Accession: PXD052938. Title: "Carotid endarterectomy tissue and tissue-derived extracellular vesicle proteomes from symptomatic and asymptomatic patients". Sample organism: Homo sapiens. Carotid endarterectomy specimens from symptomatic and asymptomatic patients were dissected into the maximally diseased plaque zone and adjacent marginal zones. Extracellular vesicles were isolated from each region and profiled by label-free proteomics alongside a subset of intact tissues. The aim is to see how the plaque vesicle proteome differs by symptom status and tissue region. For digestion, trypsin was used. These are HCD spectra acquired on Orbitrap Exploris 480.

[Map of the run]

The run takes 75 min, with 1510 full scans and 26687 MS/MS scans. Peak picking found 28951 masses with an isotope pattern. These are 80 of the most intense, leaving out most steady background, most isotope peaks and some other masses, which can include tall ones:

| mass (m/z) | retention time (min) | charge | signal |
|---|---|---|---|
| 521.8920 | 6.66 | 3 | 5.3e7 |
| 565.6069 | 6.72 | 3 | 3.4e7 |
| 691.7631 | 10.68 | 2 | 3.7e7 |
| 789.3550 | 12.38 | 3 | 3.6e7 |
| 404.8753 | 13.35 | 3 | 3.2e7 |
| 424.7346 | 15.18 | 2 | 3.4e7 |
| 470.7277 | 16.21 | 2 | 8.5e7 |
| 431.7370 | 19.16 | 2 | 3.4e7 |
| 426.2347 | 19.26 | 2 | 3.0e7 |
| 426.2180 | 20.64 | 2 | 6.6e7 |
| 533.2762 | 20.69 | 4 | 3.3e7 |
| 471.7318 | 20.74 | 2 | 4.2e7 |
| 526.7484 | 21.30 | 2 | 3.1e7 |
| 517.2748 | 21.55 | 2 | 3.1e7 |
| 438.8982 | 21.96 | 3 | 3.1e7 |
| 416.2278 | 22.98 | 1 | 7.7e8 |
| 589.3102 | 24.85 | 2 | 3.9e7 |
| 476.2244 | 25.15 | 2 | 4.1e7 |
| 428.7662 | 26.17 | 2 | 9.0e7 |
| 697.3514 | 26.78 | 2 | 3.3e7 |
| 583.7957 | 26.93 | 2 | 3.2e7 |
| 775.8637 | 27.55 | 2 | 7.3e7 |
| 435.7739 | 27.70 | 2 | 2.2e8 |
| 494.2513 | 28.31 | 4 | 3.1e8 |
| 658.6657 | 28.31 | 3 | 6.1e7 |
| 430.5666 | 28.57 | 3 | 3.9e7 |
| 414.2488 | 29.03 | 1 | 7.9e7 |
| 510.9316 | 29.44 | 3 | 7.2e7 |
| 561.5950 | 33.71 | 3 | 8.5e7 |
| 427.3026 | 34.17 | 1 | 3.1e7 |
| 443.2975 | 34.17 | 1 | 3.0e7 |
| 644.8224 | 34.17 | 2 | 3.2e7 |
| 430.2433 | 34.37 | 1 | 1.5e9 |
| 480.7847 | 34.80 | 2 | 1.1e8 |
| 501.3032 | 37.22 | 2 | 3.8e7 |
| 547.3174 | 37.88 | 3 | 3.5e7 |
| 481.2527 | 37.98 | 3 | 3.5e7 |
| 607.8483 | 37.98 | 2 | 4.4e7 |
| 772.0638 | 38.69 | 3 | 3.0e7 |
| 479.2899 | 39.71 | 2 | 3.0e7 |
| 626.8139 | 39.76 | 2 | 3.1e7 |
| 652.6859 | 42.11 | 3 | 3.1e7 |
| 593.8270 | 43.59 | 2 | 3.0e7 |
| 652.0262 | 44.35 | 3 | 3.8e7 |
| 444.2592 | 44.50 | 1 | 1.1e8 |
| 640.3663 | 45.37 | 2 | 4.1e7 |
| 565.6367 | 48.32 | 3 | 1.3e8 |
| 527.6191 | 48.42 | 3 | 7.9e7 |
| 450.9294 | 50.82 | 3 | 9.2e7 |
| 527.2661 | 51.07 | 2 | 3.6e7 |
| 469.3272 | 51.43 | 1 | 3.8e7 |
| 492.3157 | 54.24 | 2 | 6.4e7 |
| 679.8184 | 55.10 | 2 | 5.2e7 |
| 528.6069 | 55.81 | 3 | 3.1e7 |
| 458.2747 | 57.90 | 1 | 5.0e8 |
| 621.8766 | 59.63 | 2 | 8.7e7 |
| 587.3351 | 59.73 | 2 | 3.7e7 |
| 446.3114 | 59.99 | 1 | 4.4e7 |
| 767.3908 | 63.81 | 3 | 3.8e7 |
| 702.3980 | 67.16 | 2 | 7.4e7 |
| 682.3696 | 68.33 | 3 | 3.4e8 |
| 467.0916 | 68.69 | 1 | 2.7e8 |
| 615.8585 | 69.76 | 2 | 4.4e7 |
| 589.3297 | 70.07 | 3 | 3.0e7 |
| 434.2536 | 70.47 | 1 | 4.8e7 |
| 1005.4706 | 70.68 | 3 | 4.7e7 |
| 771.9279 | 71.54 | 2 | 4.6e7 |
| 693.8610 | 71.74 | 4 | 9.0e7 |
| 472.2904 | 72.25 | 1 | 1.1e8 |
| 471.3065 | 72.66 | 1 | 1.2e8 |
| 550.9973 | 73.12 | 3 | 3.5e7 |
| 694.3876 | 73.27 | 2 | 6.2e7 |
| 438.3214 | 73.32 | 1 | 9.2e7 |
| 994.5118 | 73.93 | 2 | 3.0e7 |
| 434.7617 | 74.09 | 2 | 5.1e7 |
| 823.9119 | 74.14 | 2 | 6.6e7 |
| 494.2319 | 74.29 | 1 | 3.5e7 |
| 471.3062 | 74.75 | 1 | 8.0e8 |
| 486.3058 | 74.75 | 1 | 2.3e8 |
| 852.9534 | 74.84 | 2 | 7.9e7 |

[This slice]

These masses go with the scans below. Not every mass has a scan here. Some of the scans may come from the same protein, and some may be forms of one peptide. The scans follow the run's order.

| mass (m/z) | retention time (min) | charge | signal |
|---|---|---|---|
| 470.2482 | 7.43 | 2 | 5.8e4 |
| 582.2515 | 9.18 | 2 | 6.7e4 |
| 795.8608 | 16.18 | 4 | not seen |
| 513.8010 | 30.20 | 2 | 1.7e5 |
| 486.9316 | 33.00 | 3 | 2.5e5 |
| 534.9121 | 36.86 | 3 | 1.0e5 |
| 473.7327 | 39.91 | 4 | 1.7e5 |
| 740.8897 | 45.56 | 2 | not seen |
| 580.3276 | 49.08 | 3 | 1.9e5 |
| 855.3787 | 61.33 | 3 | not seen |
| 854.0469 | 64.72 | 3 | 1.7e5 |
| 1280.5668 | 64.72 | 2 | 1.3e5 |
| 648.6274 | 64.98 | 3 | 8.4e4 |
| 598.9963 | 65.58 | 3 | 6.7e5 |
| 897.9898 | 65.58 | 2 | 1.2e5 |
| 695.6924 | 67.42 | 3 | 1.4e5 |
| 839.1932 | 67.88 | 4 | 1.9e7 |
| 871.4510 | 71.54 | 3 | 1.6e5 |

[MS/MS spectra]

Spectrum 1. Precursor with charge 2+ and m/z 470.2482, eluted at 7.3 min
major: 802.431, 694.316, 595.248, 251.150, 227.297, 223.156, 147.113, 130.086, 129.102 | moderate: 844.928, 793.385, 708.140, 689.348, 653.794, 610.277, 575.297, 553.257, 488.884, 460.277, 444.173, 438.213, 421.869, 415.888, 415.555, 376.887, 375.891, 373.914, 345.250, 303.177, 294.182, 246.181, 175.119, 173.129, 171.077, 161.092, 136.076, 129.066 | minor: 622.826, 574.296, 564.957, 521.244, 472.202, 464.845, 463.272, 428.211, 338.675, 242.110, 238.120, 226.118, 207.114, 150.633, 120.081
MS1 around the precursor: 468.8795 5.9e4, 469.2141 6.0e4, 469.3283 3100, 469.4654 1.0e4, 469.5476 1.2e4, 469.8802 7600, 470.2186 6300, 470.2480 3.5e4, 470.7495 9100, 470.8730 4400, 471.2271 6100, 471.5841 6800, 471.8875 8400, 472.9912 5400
Likeliest peptide: HLNDDVVK (99%)
Source protein: Caveolin-1 (CAV1, Q03135)
Ion assignments:
* 129.10 = y1-H2O
* 130.09 = y1-NH3
* 147.11 = y1
* 223.16 = a2
* 246.18 = y2
* 251.15 = b2
* 345.25 = y3
* 444.17 = int. NDDV
* 460.28 = y4
* 595.25 = b5
* 689.35 = y6
* 694.32 = b6
* 793.39 = b7
* 802.43 = y7

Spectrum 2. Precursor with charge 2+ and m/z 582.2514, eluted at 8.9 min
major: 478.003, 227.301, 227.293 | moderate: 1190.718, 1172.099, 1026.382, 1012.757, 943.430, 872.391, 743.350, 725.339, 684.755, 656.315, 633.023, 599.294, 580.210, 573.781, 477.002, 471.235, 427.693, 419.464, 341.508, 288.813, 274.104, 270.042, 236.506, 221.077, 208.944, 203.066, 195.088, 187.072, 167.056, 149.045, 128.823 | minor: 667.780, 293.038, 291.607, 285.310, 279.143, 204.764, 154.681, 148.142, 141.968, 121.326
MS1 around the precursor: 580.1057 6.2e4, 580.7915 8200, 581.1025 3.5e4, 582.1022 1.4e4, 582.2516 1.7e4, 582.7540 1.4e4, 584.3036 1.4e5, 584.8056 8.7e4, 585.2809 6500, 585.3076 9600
Likeliest peptide: GHIYQGSEADS (99%)
Source protein: Complement C1q subcomponent subunit A (C1QA, P02745)
Ion assignments:
* 195.09 = b2
* 203.07 = y2-H2O
* 221.08 = y2
* 274.10 = y3-H2O
* 427.69 = b8-H2O 2+
* 471.24 = b4
* 599.29 = b5
* 656.32 = b6
* 725.34 = b7-H2O
* 743.35 = b7
* 872.39 = b8
* 943.43 = b9

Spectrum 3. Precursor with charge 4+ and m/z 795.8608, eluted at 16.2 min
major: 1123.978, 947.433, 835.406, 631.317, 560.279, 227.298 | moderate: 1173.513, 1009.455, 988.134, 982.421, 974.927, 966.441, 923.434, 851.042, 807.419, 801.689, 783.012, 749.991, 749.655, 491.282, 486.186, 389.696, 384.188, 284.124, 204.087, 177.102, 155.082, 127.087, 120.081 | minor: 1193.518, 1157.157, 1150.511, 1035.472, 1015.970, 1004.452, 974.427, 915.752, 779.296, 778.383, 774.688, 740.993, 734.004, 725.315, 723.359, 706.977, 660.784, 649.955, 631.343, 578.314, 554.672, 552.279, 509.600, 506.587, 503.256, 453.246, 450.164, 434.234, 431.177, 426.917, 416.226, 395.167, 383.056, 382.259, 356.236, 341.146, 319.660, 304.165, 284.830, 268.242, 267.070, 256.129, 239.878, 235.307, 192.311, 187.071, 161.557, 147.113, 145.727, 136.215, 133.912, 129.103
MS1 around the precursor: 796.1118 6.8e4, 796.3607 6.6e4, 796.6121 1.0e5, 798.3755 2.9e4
Likeliest peptide: GPEGPP[Oxidation]GKP[Oxidation]GEDGEP[Oxidation]GRNGNP[Oxidation]GEVGFAGSP[Oxidation]GAR (35%)
Source protein: Collagen alpha-2(V) chain (COL5A2, P05997), if the peptide is right
Ion assignments:
* 120.08 = Imm-F
* 127.09 = a2
* 155.08 = b2
* 187.07 = int. EG
* 256.13 = a3
* 284.12 = b3
* 304.17 = int. VGF
* 341.15 = b4
* 389.70 = y8 2+
* 416.23 = y4
* 503.26 = y5
* 560.28 = y6
* 631.32 = y7
* 649.96 = b20 3+
* 725.32 = b15 2+
* 749.66 = b23 3+
* 749.99 = b23 3+ isotope
* 778.38 = y8
* 801.69 = b25 3+
* 835.41 = y9
* 947.43 = y29 3+
* 966.44 = y30 3+
* 974.43 = b20 2+
* 1009.46 = y31 3+
* 1015.97 = y21 2+
* 1035.47 = b11
* 1123.98 = b23 2+
* 1150.51 = b12
* 1173.51 = b24 2+
* 1193.52 = b25-NH3 2+

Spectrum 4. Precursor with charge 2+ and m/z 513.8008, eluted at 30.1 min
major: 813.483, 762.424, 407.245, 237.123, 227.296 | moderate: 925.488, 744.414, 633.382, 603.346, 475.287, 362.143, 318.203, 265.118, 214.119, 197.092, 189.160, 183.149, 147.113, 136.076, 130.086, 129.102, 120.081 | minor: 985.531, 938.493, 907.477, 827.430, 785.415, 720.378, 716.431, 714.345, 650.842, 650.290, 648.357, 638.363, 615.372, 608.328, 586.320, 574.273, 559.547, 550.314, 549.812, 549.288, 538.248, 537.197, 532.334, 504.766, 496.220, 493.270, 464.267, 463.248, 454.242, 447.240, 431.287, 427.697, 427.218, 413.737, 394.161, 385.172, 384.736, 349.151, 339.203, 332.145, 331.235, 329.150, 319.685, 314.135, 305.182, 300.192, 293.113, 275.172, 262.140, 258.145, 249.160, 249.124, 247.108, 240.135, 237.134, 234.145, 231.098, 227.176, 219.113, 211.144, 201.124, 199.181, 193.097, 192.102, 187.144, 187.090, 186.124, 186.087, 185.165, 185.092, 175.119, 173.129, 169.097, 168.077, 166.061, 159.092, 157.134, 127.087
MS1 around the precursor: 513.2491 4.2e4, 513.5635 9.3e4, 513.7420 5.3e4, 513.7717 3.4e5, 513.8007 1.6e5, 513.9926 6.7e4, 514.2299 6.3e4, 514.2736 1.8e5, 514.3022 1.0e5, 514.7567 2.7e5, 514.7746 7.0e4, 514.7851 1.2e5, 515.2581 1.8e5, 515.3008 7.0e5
Likeliest peptide: VNPIQGLASK (99%)
Source protein: Cytochrome c oxidase subunit 4 isoform 1, mitochondrial (COX4I1, P13073)
Ion assignments:
* 129.10 = y1-H2O
* 130.09 = y1-NH3
* 147.11 = y1
* 186.12 = a2
* 197.09 = b2-NH3
* 214.12 = b2
* 234.15 = y2
* 305.18 = y3
* 339.20 = int. PIQ
* 407.25 = y8 2+
* 464.27 = y9 2+
* 475.29 = y5
* 586.32 = y6-NH3
* 603.35 = y6
* 716.43 = y7
* 813.48 = y8

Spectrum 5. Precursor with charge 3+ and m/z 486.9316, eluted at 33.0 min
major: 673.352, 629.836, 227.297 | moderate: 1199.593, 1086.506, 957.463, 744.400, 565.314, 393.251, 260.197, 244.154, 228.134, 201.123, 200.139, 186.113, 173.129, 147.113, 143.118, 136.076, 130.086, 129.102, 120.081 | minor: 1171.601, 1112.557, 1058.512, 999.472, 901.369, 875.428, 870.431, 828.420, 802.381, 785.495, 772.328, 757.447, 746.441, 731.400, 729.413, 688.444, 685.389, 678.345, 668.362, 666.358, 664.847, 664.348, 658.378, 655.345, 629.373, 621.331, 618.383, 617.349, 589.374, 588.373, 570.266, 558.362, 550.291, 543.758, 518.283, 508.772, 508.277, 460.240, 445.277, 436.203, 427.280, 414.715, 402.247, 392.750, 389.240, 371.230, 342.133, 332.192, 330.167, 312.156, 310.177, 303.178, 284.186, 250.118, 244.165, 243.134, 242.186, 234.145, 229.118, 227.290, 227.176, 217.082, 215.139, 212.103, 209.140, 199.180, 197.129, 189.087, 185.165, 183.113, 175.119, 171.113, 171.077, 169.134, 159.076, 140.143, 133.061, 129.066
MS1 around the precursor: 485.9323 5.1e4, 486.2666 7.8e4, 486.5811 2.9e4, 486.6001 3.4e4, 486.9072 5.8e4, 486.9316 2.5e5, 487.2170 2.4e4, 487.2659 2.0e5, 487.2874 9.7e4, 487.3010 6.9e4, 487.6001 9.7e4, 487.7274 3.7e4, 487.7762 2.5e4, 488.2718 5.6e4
Likeliest peptide: ISELERNVEELK (99%)
Source protein: Laminin subunit beta-1 (LAMB1, P07942)
Ion assignments:
* 129.10 = y1-H2O
* 130.09 = y1-NH3
* 147.11 = y1
* 173.13 = a2
* 183.11 = b2-H2O
* 189.09 = int. SE-CO
* 201.12 = b2
* 215.14 = int. EL-CO
* 217.08 = int. SE
* 229.12 = int. VE
* 242.19 = y2-H2O
* 243.13 = int. EL
* 260.20 = y2
* 312.16 = b3-H2O
* 330.17 = b3
* 371.23 = y3-H2O
* 389.24 = y3
* 508.77 = y8 2+
* 518.28 = y4
* 565.31 = y9 2+
* 617.35 = y5
* 629.84 = y10 2+
* 664.35 = y11-H2O 2+
* 664.85 = y11-H2O 2+ isotope
* 673.35 = y11 2+
* 731.40 = y6
* 1171.60 = a10
* 1199.59 = b10

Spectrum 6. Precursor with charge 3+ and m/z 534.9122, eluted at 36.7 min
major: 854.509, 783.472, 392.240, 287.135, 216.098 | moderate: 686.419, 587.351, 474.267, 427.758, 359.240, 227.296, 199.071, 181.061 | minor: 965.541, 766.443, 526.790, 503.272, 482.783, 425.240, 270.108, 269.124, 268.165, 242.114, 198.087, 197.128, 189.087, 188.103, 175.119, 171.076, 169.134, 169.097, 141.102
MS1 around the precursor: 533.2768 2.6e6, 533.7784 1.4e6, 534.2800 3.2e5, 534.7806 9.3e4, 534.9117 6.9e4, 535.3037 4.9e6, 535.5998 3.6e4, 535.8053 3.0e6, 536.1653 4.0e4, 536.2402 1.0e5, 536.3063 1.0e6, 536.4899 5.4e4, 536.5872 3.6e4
Likeliest peptide: not identified

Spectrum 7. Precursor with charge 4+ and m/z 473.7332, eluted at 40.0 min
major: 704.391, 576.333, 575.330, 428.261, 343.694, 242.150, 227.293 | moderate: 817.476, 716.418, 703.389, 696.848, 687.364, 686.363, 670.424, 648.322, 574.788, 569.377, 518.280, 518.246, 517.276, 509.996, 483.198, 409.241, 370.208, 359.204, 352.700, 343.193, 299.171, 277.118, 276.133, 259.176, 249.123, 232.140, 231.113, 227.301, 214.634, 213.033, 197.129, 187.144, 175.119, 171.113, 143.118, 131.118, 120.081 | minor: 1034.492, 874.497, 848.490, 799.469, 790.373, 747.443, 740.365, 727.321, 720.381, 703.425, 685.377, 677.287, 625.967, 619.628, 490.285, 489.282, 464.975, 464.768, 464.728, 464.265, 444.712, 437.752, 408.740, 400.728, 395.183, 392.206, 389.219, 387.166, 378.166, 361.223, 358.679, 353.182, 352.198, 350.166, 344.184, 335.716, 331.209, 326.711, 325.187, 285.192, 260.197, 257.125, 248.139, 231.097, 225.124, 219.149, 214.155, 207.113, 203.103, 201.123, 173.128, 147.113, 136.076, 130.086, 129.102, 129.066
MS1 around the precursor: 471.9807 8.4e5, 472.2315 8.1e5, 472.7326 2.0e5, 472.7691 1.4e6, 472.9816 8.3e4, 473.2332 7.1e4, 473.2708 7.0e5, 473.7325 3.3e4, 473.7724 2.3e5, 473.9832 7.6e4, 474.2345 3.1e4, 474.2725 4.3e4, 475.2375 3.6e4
Likeliest peptide: QFHSPFIFREEDPSR (90%)
Source protein: Integrin alpha-11 (ITGA11, Q9UKX5)
Ion assignments:
* 120.08 = Imm-F
* 175.12 = y1
* 248.14 = a2
* 276.13 = b2
* 359.20 = y3
* 395.18 = b3-H2O
* 444.71 = y7 2+
* 483.20 = b4-NH3
* 518.25 = y8 2+
* 574.79 = y9 2+
* 648.32 = y10 2+
* 696.85 = y11 2+
* 727.32 = b6-NH3
* 740.37 = y12 2+

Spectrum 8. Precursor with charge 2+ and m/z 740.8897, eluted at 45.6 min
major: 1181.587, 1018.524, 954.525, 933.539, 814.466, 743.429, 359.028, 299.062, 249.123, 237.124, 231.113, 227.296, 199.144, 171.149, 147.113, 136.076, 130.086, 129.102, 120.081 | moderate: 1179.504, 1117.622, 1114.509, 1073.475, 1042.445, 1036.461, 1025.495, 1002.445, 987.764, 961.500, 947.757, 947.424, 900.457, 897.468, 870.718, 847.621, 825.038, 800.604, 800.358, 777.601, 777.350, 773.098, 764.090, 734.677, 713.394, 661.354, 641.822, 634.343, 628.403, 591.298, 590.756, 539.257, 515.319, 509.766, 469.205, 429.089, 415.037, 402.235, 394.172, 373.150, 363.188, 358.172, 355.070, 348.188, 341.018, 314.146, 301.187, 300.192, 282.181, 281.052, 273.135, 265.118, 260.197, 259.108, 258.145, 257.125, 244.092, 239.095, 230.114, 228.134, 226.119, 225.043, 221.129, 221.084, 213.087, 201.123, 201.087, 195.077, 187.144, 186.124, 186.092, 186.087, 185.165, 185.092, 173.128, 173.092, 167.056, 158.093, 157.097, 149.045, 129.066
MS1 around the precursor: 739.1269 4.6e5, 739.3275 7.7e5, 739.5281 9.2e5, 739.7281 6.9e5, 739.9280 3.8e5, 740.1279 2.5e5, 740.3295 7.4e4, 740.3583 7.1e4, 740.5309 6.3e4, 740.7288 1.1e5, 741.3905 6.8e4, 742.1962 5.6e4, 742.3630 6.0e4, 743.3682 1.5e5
Likeliest peptide: VVTYGM[Oxidation]AN[Deamidated]LLTGPK (99%)
Source protein: Synaptic vesicle membrane protein VAT-1 homolog (VAT1, Q99536)
Ion assignments:
* 129.10 = y1-H2O
* 130.09 = y1-NH3
* 136.08 = Imm-Y
* 147.11 = y1
* 171.15 = a2
* 199.14 = b2
* 282.18 = b3-H2O
* 300.19 = b3
* 301.19 = y3
* 402.24 = y4
* 509.77 = y10 2+
* 515.32 = y5
* 591.30 = y11 2+
* 628.40 = y6
* 641.82 = y12 2+
* 743.43 = y7
* 814.47 = y8
* 954.53 = y10-CH4SO
* 961.50 = y9
* 1018.52 = y10
* 1181.59 = y11

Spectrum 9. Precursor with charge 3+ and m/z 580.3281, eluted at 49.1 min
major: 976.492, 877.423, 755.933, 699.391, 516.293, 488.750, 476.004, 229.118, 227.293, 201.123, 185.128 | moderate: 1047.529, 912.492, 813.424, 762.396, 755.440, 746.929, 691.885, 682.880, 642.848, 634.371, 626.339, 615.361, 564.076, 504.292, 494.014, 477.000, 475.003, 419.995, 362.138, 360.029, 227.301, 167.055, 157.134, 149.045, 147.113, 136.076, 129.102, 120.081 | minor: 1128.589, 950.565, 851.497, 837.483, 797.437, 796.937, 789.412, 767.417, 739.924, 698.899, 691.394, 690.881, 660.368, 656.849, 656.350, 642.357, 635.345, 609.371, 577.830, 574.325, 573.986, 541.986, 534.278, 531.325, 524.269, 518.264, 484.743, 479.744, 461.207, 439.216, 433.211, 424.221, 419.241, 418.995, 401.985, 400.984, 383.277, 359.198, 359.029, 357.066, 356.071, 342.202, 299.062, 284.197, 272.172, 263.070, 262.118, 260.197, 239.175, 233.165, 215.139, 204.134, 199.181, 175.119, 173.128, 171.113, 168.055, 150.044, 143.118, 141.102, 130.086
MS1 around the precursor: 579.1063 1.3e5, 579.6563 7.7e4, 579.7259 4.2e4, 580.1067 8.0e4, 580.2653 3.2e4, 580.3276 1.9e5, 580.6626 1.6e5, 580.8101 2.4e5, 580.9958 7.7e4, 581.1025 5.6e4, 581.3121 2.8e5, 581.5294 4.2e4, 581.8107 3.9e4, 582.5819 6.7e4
Likeliest peptide: DILLRPELEELRN[Deamidated]K (95%)
Source protein: NADH-cytochrome b5 reductase 3 (CYB5R3, P00387)
Ion assignments:
* 129.10 = y1-H2O
* 130.09 = y1-NH3
* 147.11 = y1
* 201.12 = a2
* 229.12 = b2
* 342.20 = b3
* 383.28 = int. LLR
* 419.24 = b7 2+
* 504.29 = y12 3+
* 531.33 = y4
* 541.99 = y13 3+
* 574.33 = prec-H2O 3+
* 642.36 = y5-H2O
* 642.85 = y10 2+
* 660.37 = y5
* 690.88 = y11-NH3 2+
* 699.39 = y11 2+
* 746.93 = y12-H2O 2+
* 755.93 = y12 2+
* 789.41 = y6
* 796.94 = b13 2+
* 797.44 = b13 2+ isotope
* 837.48 = b7
* 950.57 = b8
* 1128.59 = y9

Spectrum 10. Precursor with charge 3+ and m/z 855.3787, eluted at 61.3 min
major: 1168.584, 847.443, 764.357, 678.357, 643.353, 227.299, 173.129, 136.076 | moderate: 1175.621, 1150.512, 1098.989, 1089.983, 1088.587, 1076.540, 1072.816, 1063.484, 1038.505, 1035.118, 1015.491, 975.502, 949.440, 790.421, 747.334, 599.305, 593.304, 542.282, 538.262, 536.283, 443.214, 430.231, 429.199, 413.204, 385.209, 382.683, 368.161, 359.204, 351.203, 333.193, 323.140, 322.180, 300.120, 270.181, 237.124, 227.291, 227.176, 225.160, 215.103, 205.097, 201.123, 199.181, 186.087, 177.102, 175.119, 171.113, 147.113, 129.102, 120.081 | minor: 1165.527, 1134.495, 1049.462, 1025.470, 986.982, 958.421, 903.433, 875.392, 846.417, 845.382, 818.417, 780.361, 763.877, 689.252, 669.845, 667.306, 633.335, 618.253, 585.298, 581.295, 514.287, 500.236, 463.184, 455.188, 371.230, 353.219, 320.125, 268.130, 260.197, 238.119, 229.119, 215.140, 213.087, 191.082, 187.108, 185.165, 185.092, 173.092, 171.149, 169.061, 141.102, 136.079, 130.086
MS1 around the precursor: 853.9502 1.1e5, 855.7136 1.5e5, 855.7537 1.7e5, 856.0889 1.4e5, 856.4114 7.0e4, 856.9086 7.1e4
Likeliest peptide: GFYPSDISVEW[Trp->Kynurenin]ESNGQPENNYK (35%)
Source protein: Immunoglobulin heavy constant gamma 2 (IGHG2, P01859), if the peptide is right
Ion assignments:
* 120.08 = Imm-F
* 129.10 = y1-H2O
* 130.09 = y1-NH3
* 136.08 = Imm-Y
* 147.11 = y1
* 177.10 = a2
* 205.10 = b2
* 300.12 = int. PSD
* 368.16 = b3
* 382.68 = y6 2+
* 413.20 = int. PSDI
* 455.19 = int. PENN
* 463.18 = int. YPSD
* 500.24 = int. PSDIS
* 538.26 = y4
* 599.31 = int. PSDISV
* 618.25 = int. PENNY
* 667.31 = y5
* 747.33 = y6-NH3
* 764.36 = y6
* 780.36 = b7
* 875.39 = y7-NH3
* 949.44 = y8
* 1063.48 = y9
* 1089.98 = y19-H2O 2+
* 1098.99 = y19 2+
* 1150.51 = y10

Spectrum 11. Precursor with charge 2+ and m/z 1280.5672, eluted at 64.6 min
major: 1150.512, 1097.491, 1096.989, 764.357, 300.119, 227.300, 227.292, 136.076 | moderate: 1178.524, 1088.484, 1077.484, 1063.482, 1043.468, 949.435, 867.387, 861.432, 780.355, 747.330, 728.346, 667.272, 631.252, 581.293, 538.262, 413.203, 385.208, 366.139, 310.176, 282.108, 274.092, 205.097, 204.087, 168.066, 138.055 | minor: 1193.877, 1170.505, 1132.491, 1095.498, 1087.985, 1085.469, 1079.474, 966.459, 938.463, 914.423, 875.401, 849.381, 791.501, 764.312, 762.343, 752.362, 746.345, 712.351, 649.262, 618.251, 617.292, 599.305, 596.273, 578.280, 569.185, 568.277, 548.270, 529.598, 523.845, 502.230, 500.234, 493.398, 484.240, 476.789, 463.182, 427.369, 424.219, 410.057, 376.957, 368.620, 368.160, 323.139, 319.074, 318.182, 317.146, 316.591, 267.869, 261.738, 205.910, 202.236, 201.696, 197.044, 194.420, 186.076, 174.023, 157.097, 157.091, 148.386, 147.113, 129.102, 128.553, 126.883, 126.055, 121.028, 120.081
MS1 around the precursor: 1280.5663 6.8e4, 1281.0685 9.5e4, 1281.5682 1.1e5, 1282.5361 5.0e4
Likeliest peptide: GFYPSDISVEWESNGQPENNYK (99%)
Source protein: Immunoglobulin heavy constant gamma 2 (IGHG2, P01859)
Ion assignments:
* 120.08 = Imm-F
* 129.10 = y1-H2O
* 136.08 = Imm-Y
* 147.11 = y1
* 205.10 = b2
* 282.11 = int. PSD-H2O
* 300.12 = int. PSD
* 310.18 = y2
* 368.16 = b3
* 413.20 = int. PSDI
* 424.22 = y3
* 463.18 = int. YPSD
* 500.23 = int. PSDIS
* 502.23 = int. SVEW
* 538.26 = y4
* 599.31 = int. PSDISV
* 618.25 = int. PENNY
* 649.26 = b6-H2O
* 667.27 = b6
* 746.35 = y6-H2O
* 747.33 = y6-NH3
* 752.36 = a7
* 762.34 = b7-H2O
* 764.36 = y6
* 780.36 = b7
* 849.38 = b8-H2O
* 867.39 = b8
* 938.46 = a9
* 949.44 = y8
* 966.46 = b9
* 1063.48 = y9
* 1077.48 = b10-H2O
* 1087.99 = y19-H2O 2+
* 1088.48 = y19-NH3 2+
* 1095.50 = b10
* 1096.99 = y19 2+
* 1097.49 = y19 2+ isotope
* 1132.49 = y10-H2O
* 1150.51 = y10
* 1178.52 = y20 2+

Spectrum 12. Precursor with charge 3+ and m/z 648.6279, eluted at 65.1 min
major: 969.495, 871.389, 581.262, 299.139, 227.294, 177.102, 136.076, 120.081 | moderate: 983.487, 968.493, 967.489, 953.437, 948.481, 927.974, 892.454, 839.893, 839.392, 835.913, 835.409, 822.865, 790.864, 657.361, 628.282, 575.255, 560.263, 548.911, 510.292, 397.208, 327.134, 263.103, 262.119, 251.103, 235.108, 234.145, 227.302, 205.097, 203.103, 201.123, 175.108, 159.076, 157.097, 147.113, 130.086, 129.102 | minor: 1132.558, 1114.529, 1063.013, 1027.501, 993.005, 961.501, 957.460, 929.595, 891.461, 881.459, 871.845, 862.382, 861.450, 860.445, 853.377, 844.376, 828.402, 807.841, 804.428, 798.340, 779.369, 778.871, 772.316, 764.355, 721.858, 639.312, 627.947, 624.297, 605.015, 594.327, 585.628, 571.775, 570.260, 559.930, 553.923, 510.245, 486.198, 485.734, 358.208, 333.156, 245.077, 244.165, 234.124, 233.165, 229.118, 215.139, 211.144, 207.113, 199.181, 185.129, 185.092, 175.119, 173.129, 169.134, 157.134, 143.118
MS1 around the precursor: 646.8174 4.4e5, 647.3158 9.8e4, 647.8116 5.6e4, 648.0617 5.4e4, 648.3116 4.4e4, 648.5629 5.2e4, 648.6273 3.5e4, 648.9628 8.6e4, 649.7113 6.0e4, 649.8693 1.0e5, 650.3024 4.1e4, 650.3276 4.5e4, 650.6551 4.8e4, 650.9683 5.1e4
Likeliest peptide: TTPPM[Oxidation]LDSDGSFFLYSK, carrying a sodium ion in place of a proton (+21.982 Da) at an undetermined site (65%) or TTPP[Oxidation]MLDSDGSFFLYSK with a sodium ion in place of a proton (+21.982 Da) (unlocalised) (20%)
These differ only in where the modification sits.
Source protein: Immunoglobulin heavy constant gamma 2 (IGHG2, P01859) (or a close relative)
Ion assignments, taking the likeliest candidate:
* 120.08 = Imm-F
* 129.10 = y1-H2O
* 130.09 = y1-NH3
* 136.08 = Imm-Y
* 147.11 = y1
* 175.11 = a2
* 185.09 = b2-H2O
* 203.10 = b2
* 234.15 = y2
* 397.21 = b4
* 510.29 = y4
* 548.91 = y14 3+
* 581.26 = y15 3+
* 639.31 = b6-H2O
* 657.36 = y5
* 790.86 = y14-CH4SO 2+
* 804.43 = y6
* 822.87 = y14 2+
* 839.39 = y15-CH4SO 2+
* 839.89 = y15-CH4SO 2+ isotope
* 862.38 = y15-H2O 2+
* 871.39 = y15 2+
* 891.46 = y7
* 948.48 = y8

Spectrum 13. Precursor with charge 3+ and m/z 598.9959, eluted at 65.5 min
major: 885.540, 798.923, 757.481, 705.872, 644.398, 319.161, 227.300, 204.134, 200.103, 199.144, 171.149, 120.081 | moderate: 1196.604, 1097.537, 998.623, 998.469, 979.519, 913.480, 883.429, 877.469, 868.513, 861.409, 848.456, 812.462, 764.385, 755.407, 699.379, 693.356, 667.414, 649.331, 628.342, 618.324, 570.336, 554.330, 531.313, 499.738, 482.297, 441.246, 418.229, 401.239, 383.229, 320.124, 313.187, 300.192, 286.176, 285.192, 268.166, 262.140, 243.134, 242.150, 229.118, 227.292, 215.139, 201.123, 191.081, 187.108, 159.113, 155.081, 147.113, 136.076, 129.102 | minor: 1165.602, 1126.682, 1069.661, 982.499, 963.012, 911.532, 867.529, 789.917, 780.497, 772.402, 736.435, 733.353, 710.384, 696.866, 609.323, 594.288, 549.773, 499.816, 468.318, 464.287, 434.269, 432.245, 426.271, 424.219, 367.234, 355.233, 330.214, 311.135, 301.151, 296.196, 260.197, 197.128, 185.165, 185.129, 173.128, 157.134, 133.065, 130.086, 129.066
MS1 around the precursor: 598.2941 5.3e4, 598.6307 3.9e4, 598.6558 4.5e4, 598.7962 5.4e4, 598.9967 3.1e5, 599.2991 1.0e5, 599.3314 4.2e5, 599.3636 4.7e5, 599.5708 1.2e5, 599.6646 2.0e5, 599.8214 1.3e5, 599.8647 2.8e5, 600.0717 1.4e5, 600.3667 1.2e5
Likeliest peptide: VVSVLTVVHQDWLN[Deamidated]GK (99%)
Source protein: Immunoglobulin heavy constant gamma 2 (IGHG2, P01859)
Ion assignments:
* 129.10 = y1-H2O
* 130.09 = y1-NH3
* 147.11 = y1
* 171.15 = a2
* 173.13 = int. TV-CO
* 187.11 = y2-NH3
* 197.13 = int. LT-H2O
* 199.14 = b2
* 201.12 = int. TV
* 204.13 = y2
* 215.14 = int. LT
* 229.12 = int. LN[Deamidated]
* 268.17 = b3-H2O
* 286.18 = b3
* 300.19 = int. SVL
* 301.15 = y5-NH3 2+
* 319.16 = y3
* 367.23 = b4-H2O
* 401.24 = int. SVLT
* 432.25 = y4
* 499.74 = y8 2+
* 618.32 = y5
* 649.33 = y11 2+
* 696.87 = y12-H2O 2+
* 705.87 = y12 2+
* 733.35 = y6
* 755.41 = y13 2+
* 789.92 = y14-H2O 2+
* 798.92 = y14 2+
* 848.46 = y15 2+
* 861.41 = y7
* 998.47 = y8
* 1097.54 = y9
* 1196.60 = y10

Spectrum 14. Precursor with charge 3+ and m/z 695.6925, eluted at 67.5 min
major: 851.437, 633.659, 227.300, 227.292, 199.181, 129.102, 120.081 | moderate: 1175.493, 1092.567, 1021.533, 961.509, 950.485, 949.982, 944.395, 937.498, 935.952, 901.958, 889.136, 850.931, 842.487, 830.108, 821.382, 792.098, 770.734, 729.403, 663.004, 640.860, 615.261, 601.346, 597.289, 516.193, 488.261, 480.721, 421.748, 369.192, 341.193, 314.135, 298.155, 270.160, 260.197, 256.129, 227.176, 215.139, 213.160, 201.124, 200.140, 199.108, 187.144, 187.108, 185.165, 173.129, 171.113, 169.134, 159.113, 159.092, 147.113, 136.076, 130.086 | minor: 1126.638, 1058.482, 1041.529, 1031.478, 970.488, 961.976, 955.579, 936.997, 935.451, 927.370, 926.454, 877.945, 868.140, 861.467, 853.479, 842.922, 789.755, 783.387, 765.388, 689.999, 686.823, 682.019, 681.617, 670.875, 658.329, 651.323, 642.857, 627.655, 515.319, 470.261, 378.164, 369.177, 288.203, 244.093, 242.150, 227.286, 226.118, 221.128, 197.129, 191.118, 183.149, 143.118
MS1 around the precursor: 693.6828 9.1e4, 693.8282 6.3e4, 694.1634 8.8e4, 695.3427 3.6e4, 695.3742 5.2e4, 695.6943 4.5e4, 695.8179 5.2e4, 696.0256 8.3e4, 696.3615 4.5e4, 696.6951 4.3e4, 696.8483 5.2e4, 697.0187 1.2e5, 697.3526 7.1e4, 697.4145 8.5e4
Likeliest peptide: VSPTDSDVSAGNILQLFHGK (99%)
Source protein: Heparin cofactor 2 (SERPIND1, P05546)
Ion assignments:
* 120.08 = Imm-F
* 129.10 = y1-H2O
* 130.09 = y1-NH3
* 147.11 = y1
* 159.11 = a2
* 187.11 = b2
* 314.14 = int. PTD
* 341.19 = y3
* 421.75 = y7 2+
* 488.26 = y4
* 516.19 = int. PTDSD
* 601.35 = y5
* 615.26 = int. PTDSDV
* 633.66 = y18 3+
* 642.86 = y12 2+
* 729.40 = y6
* 842.49 = y7
* 850.93 = y16 2+
* 949.98 = y18 2+
* 950.49 = y18 2+ isotope
* 955.58 = y8
* 1126.64 = y10

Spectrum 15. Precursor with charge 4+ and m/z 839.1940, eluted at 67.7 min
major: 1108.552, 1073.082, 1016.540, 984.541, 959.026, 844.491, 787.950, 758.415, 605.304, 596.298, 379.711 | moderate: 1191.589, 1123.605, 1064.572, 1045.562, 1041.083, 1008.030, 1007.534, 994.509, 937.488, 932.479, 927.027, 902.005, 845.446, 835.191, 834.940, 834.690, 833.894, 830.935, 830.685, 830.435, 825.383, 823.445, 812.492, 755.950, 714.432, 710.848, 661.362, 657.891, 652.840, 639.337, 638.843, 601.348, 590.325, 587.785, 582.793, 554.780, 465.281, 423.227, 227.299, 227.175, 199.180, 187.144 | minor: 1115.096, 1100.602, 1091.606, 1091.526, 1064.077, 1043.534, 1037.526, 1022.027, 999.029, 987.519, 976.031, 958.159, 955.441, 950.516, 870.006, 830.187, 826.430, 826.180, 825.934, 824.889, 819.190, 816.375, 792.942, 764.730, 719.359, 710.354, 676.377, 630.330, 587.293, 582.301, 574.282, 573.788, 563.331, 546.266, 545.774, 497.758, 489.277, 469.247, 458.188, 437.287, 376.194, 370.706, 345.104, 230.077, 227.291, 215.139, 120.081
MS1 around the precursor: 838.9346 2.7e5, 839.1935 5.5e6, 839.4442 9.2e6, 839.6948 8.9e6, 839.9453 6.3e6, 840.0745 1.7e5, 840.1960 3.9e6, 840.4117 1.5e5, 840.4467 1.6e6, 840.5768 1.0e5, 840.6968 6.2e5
Likeliest peptide: no confident match

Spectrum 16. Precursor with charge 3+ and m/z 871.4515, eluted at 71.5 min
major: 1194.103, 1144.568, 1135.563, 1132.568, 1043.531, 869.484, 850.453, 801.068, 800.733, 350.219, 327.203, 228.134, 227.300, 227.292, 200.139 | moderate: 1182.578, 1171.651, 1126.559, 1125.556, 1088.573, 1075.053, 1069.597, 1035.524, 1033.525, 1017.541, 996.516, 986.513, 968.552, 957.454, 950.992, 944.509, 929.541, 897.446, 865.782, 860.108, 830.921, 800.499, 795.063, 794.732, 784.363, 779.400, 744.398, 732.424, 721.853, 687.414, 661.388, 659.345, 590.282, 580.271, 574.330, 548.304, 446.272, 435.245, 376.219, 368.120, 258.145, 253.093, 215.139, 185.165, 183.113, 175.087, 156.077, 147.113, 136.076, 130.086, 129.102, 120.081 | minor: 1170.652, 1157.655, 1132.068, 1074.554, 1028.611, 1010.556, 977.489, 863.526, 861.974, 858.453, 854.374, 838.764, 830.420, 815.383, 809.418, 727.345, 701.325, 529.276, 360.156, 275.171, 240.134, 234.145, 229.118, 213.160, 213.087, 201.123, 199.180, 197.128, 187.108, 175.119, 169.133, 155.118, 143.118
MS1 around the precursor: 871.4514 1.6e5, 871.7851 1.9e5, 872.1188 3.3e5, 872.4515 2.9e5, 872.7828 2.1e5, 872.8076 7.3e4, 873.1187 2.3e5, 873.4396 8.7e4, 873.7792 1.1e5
Likeliest peptide: VIHDN[Deamidated]FGIVEGLM[Oxidation]TTVHAITATQK (98%)
Source protein: Glyceraldehyde-3-phosphate dehydrogenase (GAPDH, P04406)
Ion assignments:
* 120.08 = Imm-F
* 129.10 = y1-H2O
* 130.09 = y1-NH3
* 147.11 = y1
* 185.17 = a2
* 213.16 = b2
* 258.15 = y2-NH3
* 275.17 = y2
* 350.22 = b3
* 368.12 = int. HDN[Deamidated]
* 376.22 = y3
* 435.25 = y8 2+
* 548.30 = y5
* 580.27 = b5
* 659.35 = y12 2+
* 661.39 = y6
* 721.85 = b13 2+
* 727.35 = b6
* 732.42 = y7
* 744.40 = y14 2+
* 784.36 = b7
* 800.73 = y22 3+
* 858.45 = y16 2+
* 865.78 = prec-NH3 3+
* 869.48 = y8
* 897.45 = b8
* 968.55 = y9
* 996.52 = b9
* 1069.60 = y10
* 1074.55 = y20 2+
* 1125.56 = b10
* 1126.56 = b10 isotope
* 1132.07 = y21 2+
* 1170.65 = y11
* 1182.58 = b11

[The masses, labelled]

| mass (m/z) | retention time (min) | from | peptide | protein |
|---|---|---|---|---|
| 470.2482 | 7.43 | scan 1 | HLNDDVVK | CAV1 |
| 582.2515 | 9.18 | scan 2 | GHIYQGSEADS | C1QA |
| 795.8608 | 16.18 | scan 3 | GPEGPP[Oxidation]GKP[Oxidation]GEDGEP[Oxidation]GRNGNP[Oxidation]GEVGFAGSP[Oxidation]GAR (only a guess) | COL5A2, if the peptide is right |
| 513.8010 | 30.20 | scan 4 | VNPIQGLASK | COX4I1 |
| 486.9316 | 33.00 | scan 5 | ISELERNVEELK | LAMB1 |
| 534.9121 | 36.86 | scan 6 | unknown | - |
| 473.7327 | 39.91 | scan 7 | QFHSPFIFREEDPSR | ITGA11 |
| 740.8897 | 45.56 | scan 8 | VVTYGM[Oxidation]AN[Deamidated]LLTGPK | VAT1 |
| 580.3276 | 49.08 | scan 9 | DILLRPELEELRN[Deamidated]K | CYB5R3 |
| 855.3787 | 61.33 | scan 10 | GFYPSDISVEW[Trp->Kynurenin]ESNGQPENNYK (only a guess) | IGHG2, if the peptide is right |
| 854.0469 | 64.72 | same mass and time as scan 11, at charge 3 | GFYPSDISVEWESNGQPENNYK | IGHG2 |
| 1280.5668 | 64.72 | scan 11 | GFYPSDISVEWESNGQPENNYK | IGHG2 |
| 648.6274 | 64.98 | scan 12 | TTPPM[Oxidation]LDSDGSFFLYSK with a sodium ion in place of a proton (+21.982 Da) (unlocalised) (site uncertain) | IGHG2 (or a close relative) |
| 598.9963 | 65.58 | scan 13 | VVSVLTVVHQDWLN[Deamidated]GK | IGHG2 |
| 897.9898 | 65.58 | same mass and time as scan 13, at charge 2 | VVSVLTVVHQDWLN[Deamidated]GK | IGHG2 |
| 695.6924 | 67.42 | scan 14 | VSPTDSDVSAGNILQLFHGK | SERPIND1 |
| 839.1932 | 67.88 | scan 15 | unknown | - |
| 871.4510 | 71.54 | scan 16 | VIHDN[Deamidated]FGIVEGLM[Oxidation]TTVHAITATQK | GAPDH |

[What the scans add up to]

- Scans 11, 12 and 13: 3 peptides of Immunoglobulin heavy constant gamma 2 (IGHG2, P01859). These scans cover residues 181-196 and 250-288 of its 395 residues. 1 of the peptides could also come from a close relative. Scan 10 may belong here too.